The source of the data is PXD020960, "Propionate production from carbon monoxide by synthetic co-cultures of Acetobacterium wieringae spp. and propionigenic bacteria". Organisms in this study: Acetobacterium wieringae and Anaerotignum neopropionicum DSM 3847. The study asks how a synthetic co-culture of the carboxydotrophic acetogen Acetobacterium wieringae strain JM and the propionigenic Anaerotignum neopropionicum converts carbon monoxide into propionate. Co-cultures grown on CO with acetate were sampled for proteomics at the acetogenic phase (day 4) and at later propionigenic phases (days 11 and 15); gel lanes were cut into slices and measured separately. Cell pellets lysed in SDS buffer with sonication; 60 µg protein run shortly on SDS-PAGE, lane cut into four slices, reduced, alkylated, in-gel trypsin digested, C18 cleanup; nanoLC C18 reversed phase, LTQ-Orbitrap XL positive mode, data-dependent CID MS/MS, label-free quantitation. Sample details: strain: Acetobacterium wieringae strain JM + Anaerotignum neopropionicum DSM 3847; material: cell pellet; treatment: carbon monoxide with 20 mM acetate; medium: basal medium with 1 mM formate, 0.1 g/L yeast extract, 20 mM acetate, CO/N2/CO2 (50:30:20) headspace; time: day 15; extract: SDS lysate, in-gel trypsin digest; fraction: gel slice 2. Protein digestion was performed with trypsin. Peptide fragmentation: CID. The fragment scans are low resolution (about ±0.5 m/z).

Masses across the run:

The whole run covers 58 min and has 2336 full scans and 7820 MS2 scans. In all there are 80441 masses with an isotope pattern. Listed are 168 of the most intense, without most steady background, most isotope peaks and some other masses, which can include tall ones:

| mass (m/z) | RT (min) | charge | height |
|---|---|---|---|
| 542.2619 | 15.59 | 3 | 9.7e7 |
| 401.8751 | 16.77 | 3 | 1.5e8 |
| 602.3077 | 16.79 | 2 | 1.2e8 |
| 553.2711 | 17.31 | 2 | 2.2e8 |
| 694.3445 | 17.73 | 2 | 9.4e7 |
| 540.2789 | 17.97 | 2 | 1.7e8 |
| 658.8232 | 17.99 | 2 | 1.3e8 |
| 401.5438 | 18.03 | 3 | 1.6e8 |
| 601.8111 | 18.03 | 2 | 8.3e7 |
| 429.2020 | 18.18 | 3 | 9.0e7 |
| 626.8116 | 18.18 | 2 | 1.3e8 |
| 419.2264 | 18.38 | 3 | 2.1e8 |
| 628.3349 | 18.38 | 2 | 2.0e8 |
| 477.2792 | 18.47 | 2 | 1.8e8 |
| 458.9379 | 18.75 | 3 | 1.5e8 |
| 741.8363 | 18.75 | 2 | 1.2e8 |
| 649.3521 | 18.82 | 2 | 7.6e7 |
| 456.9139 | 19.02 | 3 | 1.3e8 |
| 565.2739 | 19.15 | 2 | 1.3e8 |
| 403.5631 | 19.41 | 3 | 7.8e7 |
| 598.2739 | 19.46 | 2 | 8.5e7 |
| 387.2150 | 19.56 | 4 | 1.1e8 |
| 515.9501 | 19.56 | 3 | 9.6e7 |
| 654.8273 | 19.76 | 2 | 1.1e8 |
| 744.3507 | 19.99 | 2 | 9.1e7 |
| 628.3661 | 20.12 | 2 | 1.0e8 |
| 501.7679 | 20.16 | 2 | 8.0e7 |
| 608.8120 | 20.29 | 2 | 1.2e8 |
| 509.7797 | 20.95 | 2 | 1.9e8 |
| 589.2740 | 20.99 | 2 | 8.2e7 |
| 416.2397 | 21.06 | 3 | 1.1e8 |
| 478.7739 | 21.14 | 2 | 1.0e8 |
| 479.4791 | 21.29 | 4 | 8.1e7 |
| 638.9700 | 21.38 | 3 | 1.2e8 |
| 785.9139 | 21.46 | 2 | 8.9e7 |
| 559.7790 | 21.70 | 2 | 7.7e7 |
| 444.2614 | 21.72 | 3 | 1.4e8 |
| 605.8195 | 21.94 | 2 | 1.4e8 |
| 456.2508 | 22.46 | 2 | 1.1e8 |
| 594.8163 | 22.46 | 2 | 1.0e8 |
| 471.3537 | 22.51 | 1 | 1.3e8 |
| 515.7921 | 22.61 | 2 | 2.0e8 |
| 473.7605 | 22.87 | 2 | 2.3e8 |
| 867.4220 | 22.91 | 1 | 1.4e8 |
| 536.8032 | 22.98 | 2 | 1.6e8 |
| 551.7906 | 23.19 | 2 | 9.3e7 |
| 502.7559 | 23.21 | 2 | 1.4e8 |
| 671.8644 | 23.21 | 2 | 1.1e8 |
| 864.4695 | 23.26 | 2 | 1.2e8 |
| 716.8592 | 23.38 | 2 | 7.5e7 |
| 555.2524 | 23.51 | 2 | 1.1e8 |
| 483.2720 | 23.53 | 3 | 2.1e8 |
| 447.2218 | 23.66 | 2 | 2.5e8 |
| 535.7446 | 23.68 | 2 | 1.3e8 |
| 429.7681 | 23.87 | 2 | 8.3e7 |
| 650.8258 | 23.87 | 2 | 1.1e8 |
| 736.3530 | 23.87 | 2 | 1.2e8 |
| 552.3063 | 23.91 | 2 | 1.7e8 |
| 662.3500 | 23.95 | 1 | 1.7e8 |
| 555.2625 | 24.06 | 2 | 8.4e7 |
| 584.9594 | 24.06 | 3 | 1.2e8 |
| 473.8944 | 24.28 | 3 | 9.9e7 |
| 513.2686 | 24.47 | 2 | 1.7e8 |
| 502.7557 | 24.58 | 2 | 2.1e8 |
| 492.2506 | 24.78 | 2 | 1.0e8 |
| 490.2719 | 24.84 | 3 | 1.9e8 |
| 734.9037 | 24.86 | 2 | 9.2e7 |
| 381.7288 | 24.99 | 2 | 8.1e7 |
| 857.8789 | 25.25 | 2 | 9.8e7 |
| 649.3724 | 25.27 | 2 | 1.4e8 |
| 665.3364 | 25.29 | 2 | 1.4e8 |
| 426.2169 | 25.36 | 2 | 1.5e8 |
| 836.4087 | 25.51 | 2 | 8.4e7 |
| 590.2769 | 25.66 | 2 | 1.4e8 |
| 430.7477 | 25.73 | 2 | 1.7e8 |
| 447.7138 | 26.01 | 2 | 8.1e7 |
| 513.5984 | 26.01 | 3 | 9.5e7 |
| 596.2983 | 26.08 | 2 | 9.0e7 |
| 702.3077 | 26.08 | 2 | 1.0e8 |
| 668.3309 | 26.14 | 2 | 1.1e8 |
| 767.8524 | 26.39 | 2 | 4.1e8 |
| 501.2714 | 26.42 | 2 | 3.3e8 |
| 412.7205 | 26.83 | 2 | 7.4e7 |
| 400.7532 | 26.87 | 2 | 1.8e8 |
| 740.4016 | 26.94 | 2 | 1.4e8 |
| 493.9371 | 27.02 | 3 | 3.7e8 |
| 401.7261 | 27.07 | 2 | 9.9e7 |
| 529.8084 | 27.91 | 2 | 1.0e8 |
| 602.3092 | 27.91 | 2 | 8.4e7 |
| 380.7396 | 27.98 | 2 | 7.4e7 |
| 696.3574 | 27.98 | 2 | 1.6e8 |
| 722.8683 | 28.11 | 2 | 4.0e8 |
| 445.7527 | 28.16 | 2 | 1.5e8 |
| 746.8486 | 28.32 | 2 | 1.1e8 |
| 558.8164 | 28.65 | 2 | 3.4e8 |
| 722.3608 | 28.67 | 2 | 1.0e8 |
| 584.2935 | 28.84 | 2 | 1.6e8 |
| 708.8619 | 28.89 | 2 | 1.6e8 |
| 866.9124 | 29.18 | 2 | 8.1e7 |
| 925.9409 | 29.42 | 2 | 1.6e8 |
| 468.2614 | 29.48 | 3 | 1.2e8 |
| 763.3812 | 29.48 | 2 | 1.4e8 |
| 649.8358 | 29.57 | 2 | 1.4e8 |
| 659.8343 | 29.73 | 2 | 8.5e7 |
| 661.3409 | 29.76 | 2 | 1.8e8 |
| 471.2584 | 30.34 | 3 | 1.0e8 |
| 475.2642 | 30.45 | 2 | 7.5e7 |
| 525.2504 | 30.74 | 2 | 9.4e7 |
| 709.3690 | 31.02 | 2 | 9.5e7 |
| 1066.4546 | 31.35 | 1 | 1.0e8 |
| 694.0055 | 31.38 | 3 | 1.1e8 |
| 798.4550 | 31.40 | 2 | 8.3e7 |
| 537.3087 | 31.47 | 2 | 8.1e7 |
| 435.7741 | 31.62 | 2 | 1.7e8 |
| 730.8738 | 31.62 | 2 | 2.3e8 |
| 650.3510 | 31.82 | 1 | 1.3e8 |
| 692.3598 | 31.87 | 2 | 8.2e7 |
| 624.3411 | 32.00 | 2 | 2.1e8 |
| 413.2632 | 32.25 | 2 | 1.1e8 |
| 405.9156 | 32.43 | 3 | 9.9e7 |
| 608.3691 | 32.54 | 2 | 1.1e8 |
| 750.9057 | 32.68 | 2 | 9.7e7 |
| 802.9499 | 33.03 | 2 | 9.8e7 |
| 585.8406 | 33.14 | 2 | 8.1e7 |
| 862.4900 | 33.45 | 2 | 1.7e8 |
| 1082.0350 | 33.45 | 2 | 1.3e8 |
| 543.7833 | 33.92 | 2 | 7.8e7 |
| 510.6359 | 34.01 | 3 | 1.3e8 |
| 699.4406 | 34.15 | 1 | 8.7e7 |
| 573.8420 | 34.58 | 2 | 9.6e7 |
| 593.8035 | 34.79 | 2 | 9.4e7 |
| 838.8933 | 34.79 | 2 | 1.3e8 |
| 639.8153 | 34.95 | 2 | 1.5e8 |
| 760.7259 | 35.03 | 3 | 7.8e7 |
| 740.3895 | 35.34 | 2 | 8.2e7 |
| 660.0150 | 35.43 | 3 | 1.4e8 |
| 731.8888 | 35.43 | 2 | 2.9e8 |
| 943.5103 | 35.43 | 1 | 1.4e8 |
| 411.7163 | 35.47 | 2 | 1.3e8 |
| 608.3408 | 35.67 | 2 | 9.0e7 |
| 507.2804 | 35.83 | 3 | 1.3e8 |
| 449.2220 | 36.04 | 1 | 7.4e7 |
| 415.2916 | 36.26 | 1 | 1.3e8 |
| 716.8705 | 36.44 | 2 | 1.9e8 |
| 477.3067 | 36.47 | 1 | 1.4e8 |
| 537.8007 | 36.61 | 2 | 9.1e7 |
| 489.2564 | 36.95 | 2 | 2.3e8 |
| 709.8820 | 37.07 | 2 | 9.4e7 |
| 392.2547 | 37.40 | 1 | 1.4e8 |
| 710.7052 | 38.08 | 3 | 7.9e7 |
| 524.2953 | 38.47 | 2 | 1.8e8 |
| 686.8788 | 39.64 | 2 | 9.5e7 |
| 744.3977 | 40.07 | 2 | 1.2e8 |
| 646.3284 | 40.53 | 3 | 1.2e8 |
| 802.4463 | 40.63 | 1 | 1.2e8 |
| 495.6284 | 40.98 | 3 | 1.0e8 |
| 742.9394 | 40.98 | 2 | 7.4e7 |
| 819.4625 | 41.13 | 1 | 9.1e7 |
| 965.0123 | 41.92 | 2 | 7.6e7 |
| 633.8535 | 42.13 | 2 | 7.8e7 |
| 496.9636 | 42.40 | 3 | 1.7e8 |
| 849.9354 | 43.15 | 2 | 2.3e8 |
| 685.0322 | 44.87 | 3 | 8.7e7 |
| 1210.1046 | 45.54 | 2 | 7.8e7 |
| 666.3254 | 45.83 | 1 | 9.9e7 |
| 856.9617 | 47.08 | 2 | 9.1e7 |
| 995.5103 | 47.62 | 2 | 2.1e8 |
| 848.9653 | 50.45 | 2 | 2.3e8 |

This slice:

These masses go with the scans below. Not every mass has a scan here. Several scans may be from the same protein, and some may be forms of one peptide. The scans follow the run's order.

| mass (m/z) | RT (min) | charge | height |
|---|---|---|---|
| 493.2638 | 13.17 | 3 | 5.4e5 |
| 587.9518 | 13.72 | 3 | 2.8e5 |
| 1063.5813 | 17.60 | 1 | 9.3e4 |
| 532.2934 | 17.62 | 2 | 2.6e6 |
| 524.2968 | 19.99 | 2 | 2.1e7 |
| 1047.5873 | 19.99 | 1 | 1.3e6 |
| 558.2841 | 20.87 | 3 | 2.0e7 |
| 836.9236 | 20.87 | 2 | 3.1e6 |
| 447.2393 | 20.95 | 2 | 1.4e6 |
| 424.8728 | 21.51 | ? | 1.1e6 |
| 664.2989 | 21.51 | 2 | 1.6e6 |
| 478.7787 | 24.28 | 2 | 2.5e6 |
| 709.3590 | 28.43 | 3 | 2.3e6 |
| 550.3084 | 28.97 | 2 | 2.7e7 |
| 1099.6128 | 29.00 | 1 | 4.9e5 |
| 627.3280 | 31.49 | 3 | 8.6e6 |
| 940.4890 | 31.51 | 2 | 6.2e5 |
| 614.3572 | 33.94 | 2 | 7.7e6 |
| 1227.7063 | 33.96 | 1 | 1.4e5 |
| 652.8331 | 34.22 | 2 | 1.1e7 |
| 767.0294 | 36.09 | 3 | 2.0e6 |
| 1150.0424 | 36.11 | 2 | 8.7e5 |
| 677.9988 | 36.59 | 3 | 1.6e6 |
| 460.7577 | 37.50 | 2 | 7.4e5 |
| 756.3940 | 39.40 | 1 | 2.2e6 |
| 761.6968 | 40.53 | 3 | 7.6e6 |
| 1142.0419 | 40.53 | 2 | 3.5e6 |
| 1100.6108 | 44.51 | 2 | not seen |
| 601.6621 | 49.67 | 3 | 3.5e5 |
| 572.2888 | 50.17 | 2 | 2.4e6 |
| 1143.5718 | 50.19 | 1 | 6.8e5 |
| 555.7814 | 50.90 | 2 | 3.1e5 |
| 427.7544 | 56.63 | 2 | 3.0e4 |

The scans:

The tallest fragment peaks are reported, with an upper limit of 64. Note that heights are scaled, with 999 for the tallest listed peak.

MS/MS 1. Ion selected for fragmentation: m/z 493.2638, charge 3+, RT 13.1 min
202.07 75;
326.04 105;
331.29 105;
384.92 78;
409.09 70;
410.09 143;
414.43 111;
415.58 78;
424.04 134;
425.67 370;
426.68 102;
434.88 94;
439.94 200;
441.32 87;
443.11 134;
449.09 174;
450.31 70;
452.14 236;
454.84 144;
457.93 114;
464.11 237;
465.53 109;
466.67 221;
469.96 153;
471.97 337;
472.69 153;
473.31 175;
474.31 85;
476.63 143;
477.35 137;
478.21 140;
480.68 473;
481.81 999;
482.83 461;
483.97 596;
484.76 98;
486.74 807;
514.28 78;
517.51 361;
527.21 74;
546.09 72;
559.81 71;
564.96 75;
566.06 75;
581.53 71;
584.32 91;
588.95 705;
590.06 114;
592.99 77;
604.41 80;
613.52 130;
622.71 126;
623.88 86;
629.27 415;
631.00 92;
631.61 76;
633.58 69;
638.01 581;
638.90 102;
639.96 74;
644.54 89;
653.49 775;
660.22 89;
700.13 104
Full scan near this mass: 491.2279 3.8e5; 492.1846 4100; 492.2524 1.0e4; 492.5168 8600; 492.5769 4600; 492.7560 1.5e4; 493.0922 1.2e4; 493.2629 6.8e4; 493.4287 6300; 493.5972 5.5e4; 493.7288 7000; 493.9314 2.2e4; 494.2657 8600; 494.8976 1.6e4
Identified fragments: nothing assigned
Leading candidate: unknown

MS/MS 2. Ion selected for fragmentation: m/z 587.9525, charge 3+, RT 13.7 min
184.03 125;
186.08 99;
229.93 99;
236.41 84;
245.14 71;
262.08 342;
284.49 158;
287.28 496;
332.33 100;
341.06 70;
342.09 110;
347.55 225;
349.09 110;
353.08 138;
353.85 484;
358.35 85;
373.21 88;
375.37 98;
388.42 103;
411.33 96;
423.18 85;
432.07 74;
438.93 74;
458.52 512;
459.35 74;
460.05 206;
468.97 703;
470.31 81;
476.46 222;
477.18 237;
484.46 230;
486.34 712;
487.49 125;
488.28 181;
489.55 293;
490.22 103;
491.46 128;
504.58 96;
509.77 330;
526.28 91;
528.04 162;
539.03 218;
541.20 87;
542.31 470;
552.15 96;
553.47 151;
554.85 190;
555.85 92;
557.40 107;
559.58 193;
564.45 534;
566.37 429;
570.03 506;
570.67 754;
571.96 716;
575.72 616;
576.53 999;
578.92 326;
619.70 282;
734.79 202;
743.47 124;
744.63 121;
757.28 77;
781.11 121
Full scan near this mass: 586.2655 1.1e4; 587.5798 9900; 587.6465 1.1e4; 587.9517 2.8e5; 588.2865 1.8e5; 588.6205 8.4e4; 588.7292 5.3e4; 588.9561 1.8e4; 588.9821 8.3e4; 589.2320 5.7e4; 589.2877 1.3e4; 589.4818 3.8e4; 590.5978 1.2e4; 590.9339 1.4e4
Identified fragments: nothing assigned
Leading candidate: unassigned

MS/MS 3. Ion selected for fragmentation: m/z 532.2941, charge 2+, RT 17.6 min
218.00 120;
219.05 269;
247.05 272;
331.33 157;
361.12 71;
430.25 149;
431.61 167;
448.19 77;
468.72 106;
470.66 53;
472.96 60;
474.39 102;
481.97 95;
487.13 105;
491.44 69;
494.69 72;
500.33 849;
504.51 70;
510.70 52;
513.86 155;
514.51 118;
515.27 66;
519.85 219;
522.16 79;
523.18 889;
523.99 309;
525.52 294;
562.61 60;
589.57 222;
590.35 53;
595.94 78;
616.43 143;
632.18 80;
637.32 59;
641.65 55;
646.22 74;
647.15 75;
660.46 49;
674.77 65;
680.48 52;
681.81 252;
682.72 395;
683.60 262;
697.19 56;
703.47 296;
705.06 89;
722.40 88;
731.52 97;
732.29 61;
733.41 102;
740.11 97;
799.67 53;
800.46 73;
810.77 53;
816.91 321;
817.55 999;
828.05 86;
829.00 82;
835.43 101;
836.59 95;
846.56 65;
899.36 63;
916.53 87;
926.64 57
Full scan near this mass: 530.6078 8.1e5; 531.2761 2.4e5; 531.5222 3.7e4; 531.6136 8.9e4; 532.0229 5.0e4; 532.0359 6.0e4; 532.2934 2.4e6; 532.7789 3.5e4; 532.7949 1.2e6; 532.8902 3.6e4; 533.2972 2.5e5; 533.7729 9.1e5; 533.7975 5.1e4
Identified fragments: 218.00: y(2) +AK, 331.33: y(3) +I, 616.43: y(6) +SVV, 703.47: y(7) +S, 817.55: y(8) +N, 916.53: y(9) +V, 247.05: b(2) +M[Oxidation]V, 361.12: b(3) +N, 448.19: b(4) +S, 733.41: b(7) +SVV, 846.56: b(8) +I, 800.46: y(8)-NH3, 219.05: a(2), 430.25: y(4) or b(4)-H2O, 523.18: precursor-H2O++
Leading candidate: M[Oxidation]VNSSVVIAK - almost certain, 99%

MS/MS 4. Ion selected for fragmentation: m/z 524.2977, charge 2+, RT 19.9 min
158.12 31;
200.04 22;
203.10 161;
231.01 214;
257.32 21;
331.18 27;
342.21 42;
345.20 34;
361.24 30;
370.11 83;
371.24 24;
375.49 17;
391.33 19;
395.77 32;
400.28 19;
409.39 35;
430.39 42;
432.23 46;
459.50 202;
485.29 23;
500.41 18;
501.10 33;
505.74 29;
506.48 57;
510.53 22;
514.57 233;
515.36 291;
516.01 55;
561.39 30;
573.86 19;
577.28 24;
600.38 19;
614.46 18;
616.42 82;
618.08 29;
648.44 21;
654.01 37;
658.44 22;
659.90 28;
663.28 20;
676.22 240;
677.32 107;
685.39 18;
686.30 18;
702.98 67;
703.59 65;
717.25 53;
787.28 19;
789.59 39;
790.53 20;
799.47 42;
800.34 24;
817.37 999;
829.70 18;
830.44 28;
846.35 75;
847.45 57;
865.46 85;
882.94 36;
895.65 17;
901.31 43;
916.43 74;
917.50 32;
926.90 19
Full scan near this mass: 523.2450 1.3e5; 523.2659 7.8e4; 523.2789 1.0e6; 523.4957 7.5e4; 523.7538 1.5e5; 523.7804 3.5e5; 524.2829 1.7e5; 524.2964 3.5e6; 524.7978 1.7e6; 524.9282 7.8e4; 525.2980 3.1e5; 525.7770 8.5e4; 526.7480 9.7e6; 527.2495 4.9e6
Against scan 3, the neutral mass is about 15.99 Da lighter. Recurring here: scan 3's y(3), y(6), y(8) and y(9). Moved by the same mass: scan 3's b(2) to 231.01, b(3) to 345.20, b(4) to 432.23, b(7) to 717.25, b(8) to 830.44.
Identified fragments: 331.18: y(3) +IAK, 430.39: y(4) +V, 616.42: y(6) +SV, 817.37: y(8) +NS, 916.43: y(9) +V, 231.01: b(2) +MV, 345.20: b(3) +N, 432.23: b(4) +S, 618.08: b(6) +SV, 717.25: b(7) +V, 830.44: b(8) +I, 901.31: b(9) +A, 200.04: y(2)-H2O, 799.47: y(8)-H2O, 501.10: b(5)-H2O, 203.10: a(2), 515.36: precursor-H2O++, 917.50: y(9) iso1
Leading candidate: MVNSSVVIAK - almost certain, 99%

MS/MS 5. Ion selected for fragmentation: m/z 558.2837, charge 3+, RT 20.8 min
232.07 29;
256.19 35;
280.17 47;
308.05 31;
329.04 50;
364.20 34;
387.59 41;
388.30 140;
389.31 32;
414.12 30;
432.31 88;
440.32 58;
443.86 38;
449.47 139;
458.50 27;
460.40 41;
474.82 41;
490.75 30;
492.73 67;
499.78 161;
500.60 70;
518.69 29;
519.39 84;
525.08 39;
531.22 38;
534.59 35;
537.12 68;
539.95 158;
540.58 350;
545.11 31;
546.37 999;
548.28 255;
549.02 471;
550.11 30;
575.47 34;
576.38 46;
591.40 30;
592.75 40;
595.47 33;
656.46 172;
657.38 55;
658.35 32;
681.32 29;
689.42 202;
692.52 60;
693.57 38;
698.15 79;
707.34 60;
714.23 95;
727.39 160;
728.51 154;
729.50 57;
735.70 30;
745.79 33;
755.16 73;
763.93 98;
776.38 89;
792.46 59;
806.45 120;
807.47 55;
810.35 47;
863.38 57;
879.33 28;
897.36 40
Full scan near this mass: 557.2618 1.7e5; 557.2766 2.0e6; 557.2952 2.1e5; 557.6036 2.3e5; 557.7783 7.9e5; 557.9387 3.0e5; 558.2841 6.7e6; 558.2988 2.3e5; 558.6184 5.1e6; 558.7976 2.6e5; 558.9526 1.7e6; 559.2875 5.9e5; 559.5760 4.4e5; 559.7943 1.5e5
Identified fragments: 460.40: y(4), 575.47: y(5) +D, 689.42: y(6) +N, 776.38: y(7) +S, 863.38: y(8) +S, 432.31: y(8)++, 540.58: y(10)++ +SE, 681.32: b(6), 810.35: b(7) +E, 897.36: b(8) +S, 449.47: b(8)++
Leading candidate: EIHTLSESSNDTVIK - almost certain, 99%

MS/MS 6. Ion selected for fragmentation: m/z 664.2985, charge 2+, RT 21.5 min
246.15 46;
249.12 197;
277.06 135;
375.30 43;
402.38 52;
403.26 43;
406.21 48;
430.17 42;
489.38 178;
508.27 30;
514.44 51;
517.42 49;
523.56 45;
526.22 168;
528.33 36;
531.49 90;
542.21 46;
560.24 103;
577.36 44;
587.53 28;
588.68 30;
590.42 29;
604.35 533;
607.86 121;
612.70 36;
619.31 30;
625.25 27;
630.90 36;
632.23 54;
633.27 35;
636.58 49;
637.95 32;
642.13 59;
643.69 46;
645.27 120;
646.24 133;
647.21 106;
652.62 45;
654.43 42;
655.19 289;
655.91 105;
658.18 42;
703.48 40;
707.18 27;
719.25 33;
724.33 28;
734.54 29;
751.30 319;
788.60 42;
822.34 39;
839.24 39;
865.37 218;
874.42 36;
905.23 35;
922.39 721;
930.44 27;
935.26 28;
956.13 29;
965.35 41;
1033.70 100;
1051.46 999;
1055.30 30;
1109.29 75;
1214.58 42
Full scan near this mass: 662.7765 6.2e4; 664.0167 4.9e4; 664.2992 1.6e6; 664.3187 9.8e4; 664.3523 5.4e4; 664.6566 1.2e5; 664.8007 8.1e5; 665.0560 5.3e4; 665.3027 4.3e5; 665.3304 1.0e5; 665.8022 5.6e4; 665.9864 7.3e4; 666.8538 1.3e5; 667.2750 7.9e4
Identified fragments: 246.15: y(2) +AR, 375.30: y(3) +E, 489.38: y(4) +N, 604.35: y(5) +D, 751.30: y(6) +F, 865.37: y(7) +N, 922.39: y(8) +G, 1051.46: y(9) +E, 526.22: y(9)++, 1214.58: y(10) +Y, 607.86: y(10)++, 277.06: b(2) +LY, 406.21: b(3) +E, 577.36: b(5) +GN, 724.33: b(6) +F, 839.24: b(7) +D, 560.24: b(5)-NH3, 822.34: b(7)-NH3, 249.12: a(2), 655.19: precursor-H2O++
Leading candidate: LYEGNFDNEAR - almost certain, 99%

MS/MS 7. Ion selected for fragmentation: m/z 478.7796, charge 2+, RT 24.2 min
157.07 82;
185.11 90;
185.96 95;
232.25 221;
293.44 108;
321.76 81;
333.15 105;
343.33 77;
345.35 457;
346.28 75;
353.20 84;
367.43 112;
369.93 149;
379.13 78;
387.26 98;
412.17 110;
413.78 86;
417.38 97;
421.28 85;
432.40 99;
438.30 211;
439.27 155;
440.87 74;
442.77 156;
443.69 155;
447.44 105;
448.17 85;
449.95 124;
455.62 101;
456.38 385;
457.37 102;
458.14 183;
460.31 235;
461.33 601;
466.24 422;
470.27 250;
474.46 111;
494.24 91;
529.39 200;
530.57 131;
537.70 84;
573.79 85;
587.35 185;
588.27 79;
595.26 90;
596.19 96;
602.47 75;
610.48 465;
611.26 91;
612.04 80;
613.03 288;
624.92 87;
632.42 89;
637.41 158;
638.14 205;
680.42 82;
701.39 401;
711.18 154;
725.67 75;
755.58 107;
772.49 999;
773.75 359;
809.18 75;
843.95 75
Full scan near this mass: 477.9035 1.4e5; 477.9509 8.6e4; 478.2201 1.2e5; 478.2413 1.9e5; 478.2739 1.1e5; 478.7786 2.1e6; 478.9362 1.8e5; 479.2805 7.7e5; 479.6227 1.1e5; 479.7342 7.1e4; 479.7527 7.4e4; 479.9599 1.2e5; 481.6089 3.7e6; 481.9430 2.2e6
Identified fragments: 232.25: y(2) +GR, 345.35: y(3) +L, 474.46: y(4) +E, 587.35: y(5) +I, 701.39: y(6) +N, 772.49: y(7) +A, 185.11: b(2) +LA, 725.67: b(7), 353.20: b(4)-NH3, 466.24: b(5)-NH3, 595.26: b(6)-NH3, 157.07: a(2) or y(1)-H2O, 588.27: y(5) iso1
Leading candidate: LAANIELGR - almost certain, 99%

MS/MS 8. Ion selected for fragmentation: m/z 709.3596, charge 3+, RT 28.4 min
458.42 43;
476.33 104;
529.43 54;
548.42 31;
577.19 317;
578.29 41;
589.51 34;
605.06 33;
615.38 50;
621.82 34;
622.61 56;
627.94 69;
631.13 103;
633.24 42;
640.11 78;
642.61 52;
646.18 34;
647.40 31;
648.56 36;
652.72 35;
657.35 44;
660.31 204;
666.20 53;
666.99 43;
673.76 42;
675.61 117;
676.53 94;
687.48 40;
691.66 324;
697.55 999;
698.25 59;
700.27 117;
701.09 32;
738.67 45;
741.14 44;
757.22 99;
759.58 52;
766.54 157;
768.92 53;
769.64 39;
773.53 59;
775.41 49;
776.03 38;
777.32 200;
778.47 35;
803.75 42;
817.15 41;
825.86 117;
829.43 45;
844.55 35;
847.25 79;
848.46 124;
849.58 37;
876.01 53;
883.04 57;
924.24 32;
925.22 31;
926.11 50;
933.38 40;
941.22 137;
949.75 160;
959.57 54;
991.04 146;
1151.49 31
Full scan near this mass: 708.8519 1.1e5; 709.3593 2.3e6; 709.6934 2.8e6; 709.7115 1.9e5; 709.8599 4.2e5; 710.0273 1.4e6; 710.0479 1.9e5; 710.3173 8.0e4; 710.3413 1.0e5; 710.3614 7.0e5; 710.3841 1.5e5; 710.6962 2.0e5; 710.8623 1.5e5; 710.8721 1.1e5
Identified fragments: 476.33: y(4), 577.19: y(5) +T, 777.32: y(7) +TV, 848.46: y(8) +A, 949.75: y(9) +T, 1151.49: y(11) +DS, 633.24: b(5), 675.61: b(12)++, 825.86: b(15)++ +TVT, 829.43: b(7)-H2O, 766.54: b(14)-H2O++, 578.29: y(5) iso1, 778.47: y(7) iso1, 849.58: y(8) iso1
Leading candidate: EKIDFTIQDSTATVTNTNK - almost certain, 99%

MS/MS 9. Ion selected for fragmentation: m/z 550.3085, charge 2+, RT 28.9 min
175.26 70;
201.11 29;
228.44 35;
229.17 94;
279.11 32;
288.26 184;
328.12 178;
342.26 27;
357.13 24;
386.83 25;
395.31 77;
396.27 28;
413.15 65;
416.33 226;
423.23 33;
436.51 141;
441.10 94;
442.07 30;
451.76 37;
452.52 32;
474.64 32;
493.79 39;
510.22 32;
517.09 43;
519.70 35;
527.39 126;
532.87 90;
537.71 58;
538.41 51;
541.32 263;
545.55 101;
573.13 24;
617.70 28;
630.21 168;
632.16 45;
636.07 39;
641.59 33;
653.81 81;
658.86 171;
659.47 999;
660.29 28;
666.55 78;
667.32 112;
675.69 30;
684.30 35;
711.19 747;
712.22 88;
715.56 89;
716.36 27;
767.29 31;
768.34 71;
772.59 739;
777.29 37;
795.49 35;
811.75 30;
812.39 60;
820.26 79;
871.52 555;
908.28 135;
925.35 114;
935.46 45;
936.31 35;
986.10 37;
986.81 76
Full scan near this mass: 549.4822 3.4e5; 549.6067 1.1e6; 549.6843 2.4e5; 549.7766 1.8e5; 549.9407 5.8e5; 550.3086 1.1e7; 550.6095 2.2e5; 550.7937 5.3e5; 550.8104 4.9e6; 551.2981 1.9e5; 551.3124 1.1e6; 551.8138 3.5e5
Identified fragments: 175.26: y(1) +R, 288.26: y(2) +I, 416.33: y(3) +Q, 545.55: y(4) +E, 659.47: y(5) +N, 772.59: y(6) +L, 871.52: y(7) +V, 436.51: y(7)++, 229.17: b(2) +ID, 328.12: b(3) +V, 441.10: b(4) +L, 684.30: b(6) +NE, 812.39: b(7) +Q, 925.35: b(8) +I, 423.23: b(4)-H2O, 538.41: b(5)-NH3, 667.32: b(6)-NH3, 795.49: b(7)-NH3, 201.11: a(2), 527.39: y(4)-H2O or a(5), 541.32: precursor-H2O++, 442.07: b(4) iso1, 660.29: y(5) iso1
Leading candidate: IDVLNEQIR - almost certain, 99%

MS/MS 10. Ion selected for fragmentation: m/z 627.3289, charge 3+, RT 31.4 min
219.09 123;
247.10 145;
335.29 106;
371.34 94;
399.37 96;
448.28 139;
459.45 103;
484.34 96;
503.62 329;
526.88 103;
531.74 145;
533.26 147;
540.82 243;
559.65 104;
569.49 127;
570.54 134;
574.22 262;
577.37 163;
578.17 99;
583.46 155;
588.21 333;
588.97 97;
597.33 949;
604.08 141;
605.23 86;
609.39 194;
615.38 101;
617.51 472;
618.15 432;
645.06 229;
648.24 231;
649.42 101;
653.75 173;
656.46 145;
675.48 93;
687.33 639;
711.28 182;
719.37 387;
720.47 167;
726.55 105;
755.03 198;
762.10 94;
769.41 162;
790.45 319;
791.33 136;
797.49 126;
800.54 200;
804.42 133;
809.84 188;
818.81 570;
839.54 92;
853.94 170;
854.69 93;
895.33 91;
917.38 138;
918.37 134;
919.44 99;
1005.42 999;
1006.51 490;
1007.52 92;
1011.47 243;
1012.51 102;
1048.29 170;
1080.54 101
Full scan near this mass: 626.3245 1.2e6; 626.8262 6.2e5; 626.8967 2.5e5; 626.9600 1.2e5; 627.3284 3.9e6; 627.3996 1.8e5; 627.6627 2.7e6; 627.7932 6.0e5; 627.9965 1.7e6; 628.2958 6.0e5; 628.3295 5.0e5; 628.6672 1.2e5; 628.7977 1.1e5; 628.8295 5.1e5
Identified fragments: 574.22: y(5), 687.33: y(6) +L, 800.54: y(7) +I, 895.33: b(9), 448.28: b(9)++, 1080.54: b(11) +GQ, 540.82: b(11)++, 597.33: b(12)++ +I, 653.75: b(13)++ +L, 711.28: b(14)++ +D, 818.81: b(16)++ +SQ, 588.21: b(12)-H2O++
Leading candidate: GC[Carbamidomethyl]HLGTVLGGQILDSQPK - highly likely, 90%

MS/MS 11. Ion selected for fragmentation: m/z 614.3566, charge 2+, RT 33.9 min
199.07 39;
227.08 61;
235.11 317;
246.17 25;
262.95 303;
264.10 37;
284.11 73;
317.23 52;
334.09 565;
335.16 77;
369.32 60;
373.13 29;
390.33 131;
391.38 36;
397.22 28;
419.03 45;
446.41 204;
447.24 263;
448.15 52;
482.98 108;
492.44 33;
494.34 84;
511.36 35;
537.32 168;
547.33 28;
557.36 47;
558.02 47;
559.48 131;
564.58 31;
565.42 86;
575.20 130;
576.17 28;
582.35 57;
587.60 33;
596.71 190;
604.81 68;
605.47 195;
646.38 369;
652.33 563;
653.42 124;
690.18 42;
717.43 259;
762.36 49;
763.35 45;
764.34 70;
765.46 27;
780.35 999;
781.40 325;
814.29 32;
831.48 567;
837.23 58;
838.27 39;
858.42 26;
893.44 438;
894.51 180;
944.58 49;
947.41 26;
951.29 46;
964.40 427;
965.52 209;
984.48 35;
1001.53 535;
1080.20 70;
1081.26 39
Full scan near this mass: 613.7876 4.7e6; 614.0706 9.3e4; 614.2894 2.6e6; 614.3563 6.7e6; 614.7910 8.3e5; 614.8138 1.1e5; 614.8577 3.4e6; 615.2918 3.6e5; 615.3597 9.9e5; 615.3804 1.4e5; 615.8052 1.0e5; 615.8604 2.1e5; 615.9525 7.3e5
Identified fragments: 246.17: y(2) +AR, 317.23: y(3) +A, 446.41: y(4) +E, 559.48: y(5) +I, 646.38: y(6) +S, 717.43: y(7) +A, 831.48: y(8) +N, 944.58: y(9) +L, 1001.53: y(10) +G, 558.02: y(11)++ +L, 227.08: b(2) +LL, 284.11: b(3) +G, 397.22: b(4) +L, 511.36: b(5) +N, 582.35: b(6) +A, 984.48: y(10)-NH3, 494.34: b(5)-NH3, 565.42: b(6)-NH3, 369.32: a(4), 605.47: precursor-H2O++
Leading candidate: LLGLNASIEAAR - almost certain, 99%

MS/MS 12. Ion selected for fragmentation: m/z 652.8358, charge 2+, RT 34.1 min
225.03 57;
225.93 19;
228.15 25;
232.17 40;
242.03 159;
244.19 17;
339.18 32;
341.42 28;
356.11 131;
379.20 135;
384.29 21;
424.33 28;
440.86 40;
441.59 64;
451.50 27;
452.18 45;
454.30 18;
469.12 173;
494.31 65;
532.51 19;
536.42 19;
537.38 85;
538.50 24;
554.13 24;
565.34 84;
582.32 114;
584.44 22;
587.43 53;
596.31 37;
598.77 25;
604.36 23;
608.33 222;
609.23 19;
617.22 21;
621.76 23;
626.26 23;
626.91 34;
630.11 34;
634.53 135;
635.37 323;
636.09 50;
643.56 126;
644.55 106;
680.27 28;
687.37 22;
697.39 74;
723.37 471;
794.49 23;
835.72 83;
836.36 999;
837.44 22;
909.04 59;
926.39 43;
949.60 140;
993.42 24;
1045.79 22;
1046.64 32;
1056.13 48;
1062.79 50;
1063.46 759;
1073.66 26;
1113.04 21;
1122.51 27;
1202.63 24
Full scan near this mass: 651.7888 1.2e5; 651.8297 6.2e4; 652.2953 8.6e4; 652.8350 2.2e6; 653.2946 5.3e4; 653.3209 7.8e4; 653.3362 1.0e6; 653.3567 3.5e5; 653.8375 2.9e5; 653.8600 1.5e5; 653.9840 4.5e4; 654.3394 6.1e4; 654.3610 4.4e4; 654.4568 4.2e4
Identified fragments: 232.17: y(2) +GR, 379.20: y(3) +F, 494.31: y(4) +D, 608.33: y(5) +N, 723.37: y(6) +D, 836.36: y(7) +L, 949.60: y(8) +I, 1063.46: y(9) +N, 596.31: y(10)++ +Q, 242.03: b(2) +LQ, 356.11: b(3) +N, 469.12: b(4) +I, 582.32: b(5) +L, 697.39: b(6) +D, 926.39: b(8) +ND, 1073.66: b(9) +F, 225.03: b(2)-NH3, 339.18: b(3)-NH3, 452.18: b(4)-NH3, 565.34: b(5)-NH3, 680.27: b(6)-NH3, 794.49: b(7)-NH3, 643.56: precursor-H2O++, 609.23: y(5) iso1, 837.44: y(7) iso1
Leading candidate: LQNILDNDFGR - almost certain, 99%

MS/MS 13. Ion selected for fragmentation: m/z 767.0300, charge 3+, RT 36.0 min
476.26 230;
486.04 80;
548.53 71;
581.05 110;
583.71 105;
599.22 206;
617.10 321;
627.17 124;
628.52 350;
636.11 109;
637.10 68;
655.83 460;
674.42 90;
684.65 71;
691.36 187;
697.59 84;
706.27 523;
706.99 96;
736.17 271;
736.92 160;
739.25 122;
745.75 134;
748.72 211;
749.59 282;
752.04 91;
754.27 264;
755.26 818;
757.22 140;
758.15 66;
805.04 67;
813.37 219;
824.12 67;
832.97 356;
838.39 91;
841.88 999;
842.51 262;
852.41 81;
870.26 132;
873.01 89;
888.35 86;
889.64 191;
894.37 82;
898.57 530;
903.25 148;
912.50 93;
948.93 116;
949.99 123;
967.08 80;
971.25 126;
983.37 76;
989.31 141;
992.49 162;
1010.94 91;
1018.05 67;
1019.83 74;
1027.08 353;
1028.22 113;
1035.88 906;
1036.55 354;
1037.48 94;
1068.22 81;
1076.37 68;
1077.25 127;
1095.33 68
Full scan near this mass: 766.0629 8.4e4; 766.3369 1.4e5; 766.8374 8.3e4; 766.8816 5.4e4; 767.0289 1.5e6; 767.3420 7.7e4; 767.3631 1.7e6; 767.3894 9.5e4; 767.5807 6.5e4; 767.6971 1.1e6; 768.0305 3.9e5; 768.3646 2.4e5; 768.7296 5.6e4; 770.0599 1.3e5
Identified fragments: 476.26: y(4), 691.36: y(6) +SQ, 838.39: y(7) +M[Oxidation], 1095.33: y(9) +QE, 627.17: y(11)++ +SA, 655.83: y(12)++ +G, 706.27: y(13)++ +T, 813.37: y(15)++ +TL, 841.88: y(16)++ +G, 898.57: y(17)++ +I, 948.93: y(18)++ +T, 992.49: y(19)++ +S, 1035.88: y(20)++ +S, 617.10: b(6), 888.35: b(9) +GTL, 989.31: b(10) +T, 912.50: b(18)++, 1019.83: b(20)++ +SQ, 983.37: y(19)-H2O++, 599.22: b(6)-H2O, 757.22: b(8)-H2O, 1077.25: b(21)++ or y(9)-H2O, 758.15: b(8)-H2O iso1
Leading candidate: DISSTIGTLTGSAQEM[Oxidation]SQSQNK - almost certain, 99%

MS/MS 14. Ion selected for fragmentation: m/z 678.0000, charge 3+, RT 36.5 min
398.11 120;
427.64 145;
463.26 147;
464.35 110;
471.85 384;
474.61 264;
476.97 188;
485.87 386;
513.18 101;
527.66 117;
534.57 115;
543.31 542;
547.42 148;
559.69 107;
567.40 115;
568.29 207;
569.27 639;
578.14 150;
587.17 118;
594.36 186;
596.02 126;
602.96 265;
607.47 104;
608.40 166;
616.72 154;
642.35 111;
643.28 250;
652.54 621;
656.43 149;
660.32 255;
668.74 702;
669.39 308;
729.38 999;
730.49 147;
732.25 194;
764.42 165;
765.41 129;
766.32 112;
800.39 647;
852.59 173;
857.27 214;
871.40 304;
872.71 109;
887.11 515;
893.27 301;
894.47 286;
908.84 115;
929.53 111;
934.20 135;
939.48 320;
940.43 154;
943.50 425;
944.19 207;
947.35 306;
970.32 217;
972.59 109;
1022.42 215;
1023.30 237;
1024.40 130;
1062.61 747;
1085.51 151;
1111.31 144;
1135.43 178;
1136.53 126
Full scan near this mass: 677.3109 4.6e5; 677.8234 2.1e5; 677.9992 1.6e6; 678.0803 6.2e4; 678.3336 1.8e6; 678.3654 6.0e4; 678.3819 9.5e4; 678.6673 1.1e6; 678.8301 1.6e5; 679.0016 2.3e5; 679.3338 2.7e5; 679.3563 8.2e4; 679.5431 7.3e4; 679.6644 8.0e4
Identified fragments: 569.27: y(5), 729.38: y(6) +C[Carbamidomethyl], 800.39: y(7) +A, 947.35: y(8) +F, 1062.61: y(9) +D, 871.40: b(8), 970.32: b(9) +V, 485.87: b(9)++, 1085.51: b(10) +D, 543.31: b(10)++, 616.72: b(11)++ +F, 652.54: b(12)++ +A, 732.25: b(13)++ +C[Carbamidomethyl], 887.11: b(16)++ +PIV, 943.50: b(17)++ +I, 929.53: y(8)-H2O, 730.49: y(6) iso1
Leading candidate: IGSC[Carbamidomethyl]HANMVDFAC[Carbamidomethyl]PIVIK - almost certain, 99%

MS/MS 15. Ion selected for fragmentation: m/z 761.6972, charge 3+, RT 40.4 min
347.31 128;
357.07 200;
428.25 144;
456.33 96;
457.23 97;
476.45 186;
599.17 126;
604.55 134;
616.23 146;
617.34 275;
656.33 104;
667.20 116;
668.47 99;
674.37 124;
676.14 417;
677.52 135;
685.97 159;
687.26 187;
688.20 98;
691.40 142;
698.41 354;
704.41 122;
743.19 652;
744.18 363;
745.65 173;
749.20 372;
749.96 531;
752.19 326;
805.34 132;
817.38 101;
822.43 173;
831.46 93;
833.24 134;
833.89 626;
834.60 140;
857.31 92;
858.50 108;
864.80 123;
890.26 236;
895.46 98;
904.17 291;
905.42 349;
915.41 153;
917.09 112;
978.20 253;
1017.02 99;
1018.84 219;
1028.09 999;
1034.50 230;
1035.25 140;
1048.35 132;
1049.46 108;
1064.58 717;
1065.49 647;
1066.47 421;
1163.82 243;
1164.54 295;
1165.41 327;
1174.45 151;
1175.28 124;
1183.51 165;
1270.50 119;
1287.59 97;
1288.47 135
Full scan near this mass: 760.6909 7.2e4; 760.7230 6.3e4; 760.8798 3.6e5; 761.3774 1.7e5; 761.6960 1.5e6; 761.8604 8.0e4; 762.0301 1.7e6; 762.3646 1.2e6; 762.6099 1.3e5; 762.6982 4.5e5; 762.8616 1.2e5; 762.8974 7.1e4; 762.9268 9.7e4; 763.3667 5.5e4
Relative to scan 13, this peptide measures about 16.00 Da lighter. Shared peaks include scan 13's b(6) and y(6). Moved by the same mass, divided by the ion's charge: scan 13's y(7) to 822.43, y(13)++ to 698.41, y(16)++ to 833.89, y(20)++ to 1028.09.
Identified fragments: 691.40: y(6), 822.43: y(7) +M, 698.41: y(13)++, 833.89: y(16)++ +GTL, 1028.09: y(20)++, 617.34: b(6), 674.37: b(7) +G, 667.20: b(14)++, 656.33: b(7)-H2O, 831.46: b(17)-H2O++, 895.46: b(18)-H2O++, 476.45: y(4) or y(8)++, 805.34: y(15)++ or y(7)-NH3
Leading candidate: DISSTIGTLTGSAQEMSQSQNK - highly likely, 90%

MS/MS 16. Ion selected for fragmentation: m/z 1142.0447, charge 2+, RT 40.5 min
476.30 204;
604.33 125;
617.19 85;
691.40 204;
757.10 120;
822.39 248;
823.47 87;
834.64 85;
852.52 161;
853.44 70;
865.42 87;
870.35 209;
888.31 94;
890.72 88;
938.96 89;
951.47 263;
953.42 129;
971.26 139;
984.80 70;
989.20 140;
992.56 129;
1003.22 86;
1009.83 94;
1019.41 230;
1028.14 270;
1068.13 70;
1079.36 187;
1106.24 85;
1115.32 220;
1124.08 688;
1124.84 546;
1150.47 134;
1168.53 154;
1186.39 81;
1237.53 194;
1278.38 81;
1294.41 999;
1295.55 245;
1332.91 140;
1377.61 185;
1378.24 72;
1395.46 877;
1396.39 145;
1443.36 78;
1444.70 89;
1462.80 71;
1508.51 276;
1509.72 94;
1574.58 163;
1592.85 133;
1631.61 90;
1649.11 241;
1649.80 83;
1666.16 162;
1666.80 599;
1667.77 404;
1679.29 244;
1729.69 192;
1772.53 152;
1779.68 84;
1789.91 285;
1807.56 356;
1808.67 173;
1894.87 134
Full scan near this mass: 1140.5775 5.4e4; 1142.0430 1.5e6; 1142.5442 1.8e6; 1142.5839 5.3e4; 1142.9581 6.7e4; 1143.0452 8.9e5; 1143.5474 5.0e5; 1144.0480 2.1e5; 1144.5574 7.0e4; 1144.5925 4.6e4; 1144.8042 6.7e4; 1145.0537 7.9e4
The same neutral mass as scan 15, in a different charge state and at about the same time. The peaks in common include scan 15's b(6), y(6), y(7) and y(20)++.
Identified fragments: 476.30: y(4), 604.33: y(5) +Q, 691.40: y(6) +S, 822.39: y(7) +M, 951.47: y(8) +E, 1079.36: y(9) +Q, 1150.47: y(10) +A, 1237.53: y(11) +S, 1294.41: y(12) +G, 1395.46: y(13) +T, 1508.51: y(14) +L, 1666.80: y(16) +GT, 1779.68: y(17) +I, 984.80: y(19)++ +ST, 1028.14: y(20)++ +S, 617.19: b(6), 888.31: b(9) +GTL, 1807.56: b(18), 1894.87: b(19) +S, 1377.61: y(13)-H2O, 870.35: b(9)-H2O, 971.26: b(10)-H2O, 1186.39: b(13)-H2O, 1443.36: b(15)-H2O, 1444.70: b(15)-NH3, 1574.58: b(16)-H2O, 1789.91: b(18)-H2O, 823.47: y(7) iso1, 1295.55: y(12) iso1, 1396.39: y(13) iso1, 1667.77: y(16) iso1, 1808.67: b(18) iso1
Leading candidate: DISSTIGTLTGSAQEMSQSQNK - almost certain, 99%

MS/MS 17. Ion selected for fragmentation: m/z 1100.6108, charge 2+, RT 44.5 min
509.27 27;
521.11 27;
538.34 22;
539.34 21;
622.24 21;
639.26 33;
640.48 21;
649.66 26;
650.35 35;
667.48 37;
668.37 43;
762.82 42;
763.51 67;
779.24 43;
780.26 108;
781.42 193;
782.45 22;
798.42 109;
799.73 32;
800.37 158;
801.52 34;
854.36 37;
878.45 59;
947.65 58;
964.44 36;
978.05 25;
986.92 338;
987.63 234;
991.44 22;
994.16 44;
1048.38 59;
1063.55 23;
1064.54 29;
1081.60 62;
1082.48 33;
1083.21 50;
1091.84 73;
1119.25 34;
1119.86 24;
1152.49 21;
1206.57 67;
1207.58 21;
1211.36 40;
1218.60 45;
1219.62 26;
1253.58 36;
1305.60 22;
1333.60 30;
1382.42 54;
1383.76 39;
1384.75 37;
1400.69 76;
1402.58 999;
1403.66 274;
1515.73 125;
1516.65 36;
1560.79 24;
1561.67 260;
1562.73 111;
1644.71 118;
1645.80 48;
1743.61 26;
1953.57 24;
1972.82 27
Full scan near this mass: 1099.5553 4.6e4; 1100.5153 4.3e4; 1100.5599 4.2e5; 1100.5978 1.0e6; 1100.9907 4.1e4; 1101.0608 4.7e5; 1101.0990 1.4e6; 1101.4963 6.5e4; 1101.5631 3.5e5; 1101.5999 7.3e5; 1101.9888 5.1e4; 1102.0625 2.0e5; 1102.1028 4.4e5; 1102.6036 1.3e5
Identified fragments: 800.37: y(8), 947.65: y(9) +F, 1048.38: y(10) +T, 1206.57: y(12) +SA, 1305.60: y(13) +V, 1402.58: y(14) +P, 1515.73: y(15) +I, 1644.71: y(16) +E, 798.42: b(8), 1081.60: b(11) +PVS, 1152.49: b(12) +A, 1253.58: b(13) +T, 1400.69: b(14) +F, 538.34: b(6)-H2O, 668.37: b(7)-NH3, 780.26: b(8)-H2O, 781.42: b(8)-NH3, 878.45: b(9)-NH3, 1063.55: b(11)-H2O, 1064.54: b(11)-NH3, 1383.76: b(14)-NH3, 801.52: y(8) iso1, 1082.48: b(11) iso1, 1207.58: y(12) iso1, 1403.66: y(14) iso1, 1516.65: y(15) iso1, 1645.80: y(16) iso1
Leading candidate: TLGNAVEIPVSATFPVALGDTK - highly likely, 90%

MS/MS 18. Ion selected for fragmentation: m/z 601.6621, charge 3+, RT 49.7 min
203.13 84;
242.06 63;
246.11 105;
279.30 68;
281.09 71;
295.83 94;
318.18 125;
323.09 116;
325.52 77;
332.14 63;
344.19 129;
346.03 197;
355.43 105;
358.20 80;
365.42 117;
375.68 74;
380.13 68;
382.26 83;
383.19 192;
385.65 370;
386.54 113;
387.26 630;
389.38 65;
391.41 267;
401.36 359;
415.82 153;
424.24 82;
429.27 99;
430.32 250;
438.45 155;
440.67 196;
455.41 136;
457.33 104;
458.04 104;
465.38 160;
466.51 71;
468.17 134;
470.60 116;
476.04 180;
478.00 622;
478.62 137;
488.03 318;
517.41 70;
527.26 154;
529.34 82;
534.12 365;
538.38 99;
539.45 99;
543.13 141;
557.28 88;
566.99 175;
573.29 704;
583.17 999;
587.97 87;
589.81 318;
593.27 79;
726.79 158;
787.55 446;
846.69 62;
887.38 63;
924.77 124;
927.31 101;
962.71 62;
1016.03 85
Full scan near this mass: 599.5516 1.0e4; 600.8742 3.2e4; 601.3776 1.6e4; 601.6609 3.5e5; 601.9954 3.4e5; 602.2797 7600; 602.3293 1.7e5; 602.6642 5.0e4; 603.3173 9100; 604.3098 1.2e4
Identified fragments: nothing assigned
Leading candidate: not identified

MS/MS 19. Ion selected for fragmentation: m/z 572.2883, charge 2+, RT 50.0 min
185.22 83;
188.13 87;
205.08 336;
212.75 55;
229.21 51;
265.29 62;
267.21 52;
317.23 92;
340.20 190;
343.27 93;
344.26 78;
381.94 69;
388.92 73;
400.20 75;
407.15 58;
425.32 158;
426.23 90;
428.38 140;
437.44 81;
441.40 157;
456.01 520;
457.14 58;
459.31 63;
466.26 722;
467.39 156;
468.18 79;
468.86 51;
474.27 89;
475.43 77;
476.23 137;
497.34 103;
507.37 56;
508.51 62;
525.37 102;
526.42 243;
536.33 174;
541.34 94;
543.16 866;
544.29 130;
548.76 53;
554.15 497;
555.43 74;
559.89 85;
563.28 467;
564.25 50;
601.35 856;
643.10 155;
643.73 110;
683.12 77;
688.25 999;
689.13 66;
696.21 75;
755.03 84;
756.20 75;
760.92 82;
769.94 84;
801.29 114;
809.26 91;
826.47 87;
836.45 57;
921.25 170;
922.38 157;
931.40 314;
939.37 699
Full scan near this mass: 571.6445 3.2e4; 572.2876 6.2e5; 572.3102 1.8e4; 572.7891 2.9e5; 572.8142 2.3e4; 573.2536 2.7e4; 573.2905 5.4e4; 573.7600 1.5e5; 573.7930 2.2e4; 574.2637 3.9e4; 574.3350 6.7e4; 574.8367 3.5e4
Identified fragments: 205.08: y(1) +W, 601.35: y(5), 688.25: y(6) +S, 801.29: y(7) +L, 456.01: b(4), 543.16: b(5) +S, 939.37: b(9), 809.26: b(8)-NH3, 563.28: precursor-H2O++, 457.14: b(4) iso1, 544.29: b(5) iso1, 689.13: y(6) iso1
Leading candidate: DLNLSPDALW - almost certain, 99%

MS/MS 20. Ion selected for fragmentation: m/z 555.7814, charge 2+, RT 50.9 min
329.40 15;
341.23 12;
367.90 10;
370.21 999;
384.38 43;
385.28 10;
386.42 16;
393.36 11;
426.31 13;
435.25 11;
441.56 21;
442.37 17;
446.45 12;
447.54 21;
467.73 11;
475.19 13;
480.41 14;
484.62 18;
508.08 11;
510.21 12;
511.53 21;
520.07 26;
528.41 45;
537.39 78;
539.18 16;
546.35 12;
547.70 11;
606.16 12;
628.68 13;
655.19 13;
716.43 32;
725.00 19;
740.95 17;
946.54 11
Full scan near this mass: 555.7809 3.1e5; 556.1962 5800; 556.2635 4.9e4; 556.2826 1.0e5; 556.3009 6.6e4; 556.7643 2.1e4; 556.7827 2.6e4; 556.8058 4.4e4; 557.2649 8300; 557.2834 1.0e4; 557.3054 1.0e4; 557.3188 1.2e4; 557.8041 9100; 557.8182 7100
Identified fragments: 716.43: b(6)
Leading candidate: VLQDFLDNF - more likely than not, 65%

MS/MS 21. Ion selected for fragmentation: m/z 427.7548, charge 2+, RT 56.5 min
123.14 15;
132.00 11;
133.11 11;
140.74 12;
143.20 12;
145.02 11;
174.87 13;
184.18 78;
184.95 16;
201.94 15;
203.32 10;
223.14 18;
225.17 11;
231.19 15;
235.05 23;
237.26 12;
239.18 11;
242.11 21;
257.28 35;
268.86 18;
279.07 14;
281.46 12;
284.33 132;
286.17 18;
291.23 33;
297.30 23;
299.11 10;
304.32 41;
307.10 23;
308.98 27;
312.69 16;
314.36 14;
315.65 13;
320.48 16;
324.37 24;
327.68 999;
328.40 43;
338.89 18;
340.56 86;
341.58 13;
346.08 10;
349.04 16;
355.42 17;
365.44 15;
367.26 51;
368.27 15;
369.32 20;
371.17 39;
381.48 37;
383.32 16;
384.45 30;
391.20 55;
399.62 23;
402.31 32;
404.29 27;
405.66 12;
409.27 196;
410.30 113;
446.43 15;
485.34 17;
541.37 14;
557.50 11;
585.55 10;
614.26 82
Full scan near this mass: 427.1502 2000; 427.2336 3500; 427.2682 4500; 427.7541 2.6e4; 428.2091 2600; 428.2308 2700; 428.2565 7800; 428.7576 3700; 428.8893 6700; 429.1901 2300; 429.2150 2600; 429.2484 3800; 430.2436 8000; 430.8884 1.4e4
Identified fragments: nothing assigned
Leading candidate: no confident match

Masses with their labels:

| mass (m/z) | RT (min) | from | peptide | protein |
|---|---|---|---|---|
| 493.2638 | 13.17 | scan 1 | unknown | - |
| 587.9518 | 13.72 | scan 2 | unknown | - |
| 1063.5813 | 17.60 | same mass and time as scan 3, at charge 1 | M[Oxidation]VNSSVVIAK | Methyl-accepting chemotaxis protein 4 (A0A136WIZ1) |
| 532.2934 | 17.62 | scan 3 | M[Oxidation]VNSSVVIAK | Methyl-accepting chemotaxis protein 4 (A0A136WIZ1) |
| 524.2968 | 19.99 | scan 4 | MVNSSVVIAK | Methyl-accepting chemotaxis protein 4 (A0A136WIZ1) |
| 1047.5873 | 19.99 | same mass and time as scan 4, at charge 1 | MVNSSVVIAK | Methyl-accepting chemotaxis protein 4 (A0A136WIZ1) |
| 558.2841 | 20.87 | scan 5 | EIHTLSESSNDTVIK | Methyl-accepting chemotaxis protein 4 (A0A136WIZ1) |
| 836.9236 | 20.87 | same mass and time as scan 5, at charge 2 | EIHTLSESSNDTVIK | Methyl-accepting chemotaxis protein 4 (A0A136WIZ1) |
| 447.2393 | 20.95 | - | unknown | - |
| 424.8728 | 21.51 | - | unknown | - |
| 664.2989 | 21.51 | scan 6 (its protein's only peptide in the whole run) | LYEGNFDNEAR | Clostridial hydrophobic W (A0ABY6H9Q5) (rests on one peptide) |
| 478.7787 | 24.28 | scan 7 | LAANIELGR | rbr1 |
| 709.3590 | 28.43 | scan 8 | EKIDFTIQDSTATVTNTNK | Methyl-accepting chemotaxis protein 4 (A0A136WIZ1) |
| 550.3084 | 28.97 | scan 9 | IDVLNEQIR | Methyl-accepting chemotaxis protein 4 (A0A136WIZ1) |
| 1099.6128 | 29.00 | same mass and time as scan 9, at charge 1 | IDVLNEQIR | Methyl-accepting chemotaxis protein 4 (A0A136WIZ1) |
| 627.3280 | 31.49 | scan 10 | GC[Carbamidomethyl]HLGTVLGGQILDSQPK | Methyl-accepting chemotaxis protein 4 (A0A136WIZ1) |
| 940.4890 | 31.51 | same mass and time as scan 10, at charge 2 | GC[Carbamidomethyl]HLGTVLGGQILDSQPK | Methyl-accepting chemotaxis protein 4 (A0A136WIZ1) |
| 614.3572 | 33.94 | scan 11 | LLGLNASIEAAR | Methyl-accepting chemotaxis protein 4 (A0A136WIZ1) |
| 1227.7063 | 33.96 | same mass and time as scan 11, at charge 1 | LLGLNASIEAAR | Methyl-accepting chemotaxis protein 4 (A0A136WIZ1) |
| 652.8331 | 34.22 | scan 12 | LQNILDNDFGR | asnS |
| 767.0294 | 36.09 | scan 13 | DISSTIGTLTGSAQEM[Oxidation]SQSQNK | Methyl-accepting chemotaxis protein 4 (A0A136WIZ1) |
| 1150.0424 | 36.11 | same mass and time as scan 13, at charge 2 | DISSTIGTLTGSAQEM[Oxidation]SQSQNK | Methyl-accepting chemotaxis protein 4 (A0A136WIZ1) |
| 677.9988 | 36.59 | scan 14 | IGSC[Carbamidomethyl]HANMVDFAC[Carbamidomethyl]PIVIK | Methyl-accepting chemotaxis protein 4 (A0A136WIZ1) |
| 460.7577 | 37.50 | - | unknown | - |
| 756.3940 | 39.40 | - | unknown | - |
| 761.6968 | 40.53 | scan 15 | DISSTIGTLTGSAQEMSQSQNK | Methyl-accepting chemotaxis protein 4 (A0A136WIZ1) |
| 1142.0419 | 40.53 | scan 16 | DISSTIGTLTGSAQEMSQSQNK | Methyl-accepting chemotaxis protein 4 (A0A136WIZ1) |
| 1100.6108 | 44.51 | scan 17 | TLGNAVEIPVSATFPVALGDTK | rbr1 |
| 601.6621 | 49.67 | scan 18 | unknown | - |
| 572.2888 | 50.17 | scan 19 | DLNLSPDALW | Methyl-accepting chemotaxis protein 4 (A0A136WIZ1) |
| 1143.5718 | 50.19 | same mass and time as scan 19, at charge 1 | DLNLSPDALW | Methyl-accepting chemotaxis protein 4 (A0A136WIZ1) |
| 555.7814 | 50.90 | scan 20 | VLQDFLDNF (uncertain) | Methyl-accepting chemotaxis protein 4 (A0A136WIZ1), if the peptide is right |
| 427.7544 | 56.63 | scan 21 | unknown | - |

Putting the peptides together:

- Scans 3, 4, 5, 8, 9, 10, 11, 13, 14, 15, 16 and 19: 9 peptides of Methyl-accepting chemotaxis protein 4 (mcp4_1, A0A136WIZ1, Anaerotignum neopropionicum). These scans cover residues 93-128, 138-147, 198-219, 250-261, 275-317 and 328-337 of its 344 residues. Scan 20 may belong here too.
- Scans 7 and 17: 2 peptides of Rubrerythrin family protein (rbr1, A0A1F2PEE8, Acetobacterium wieringae). These scans cover residues 70-91 and 145-153 of its 198 residues.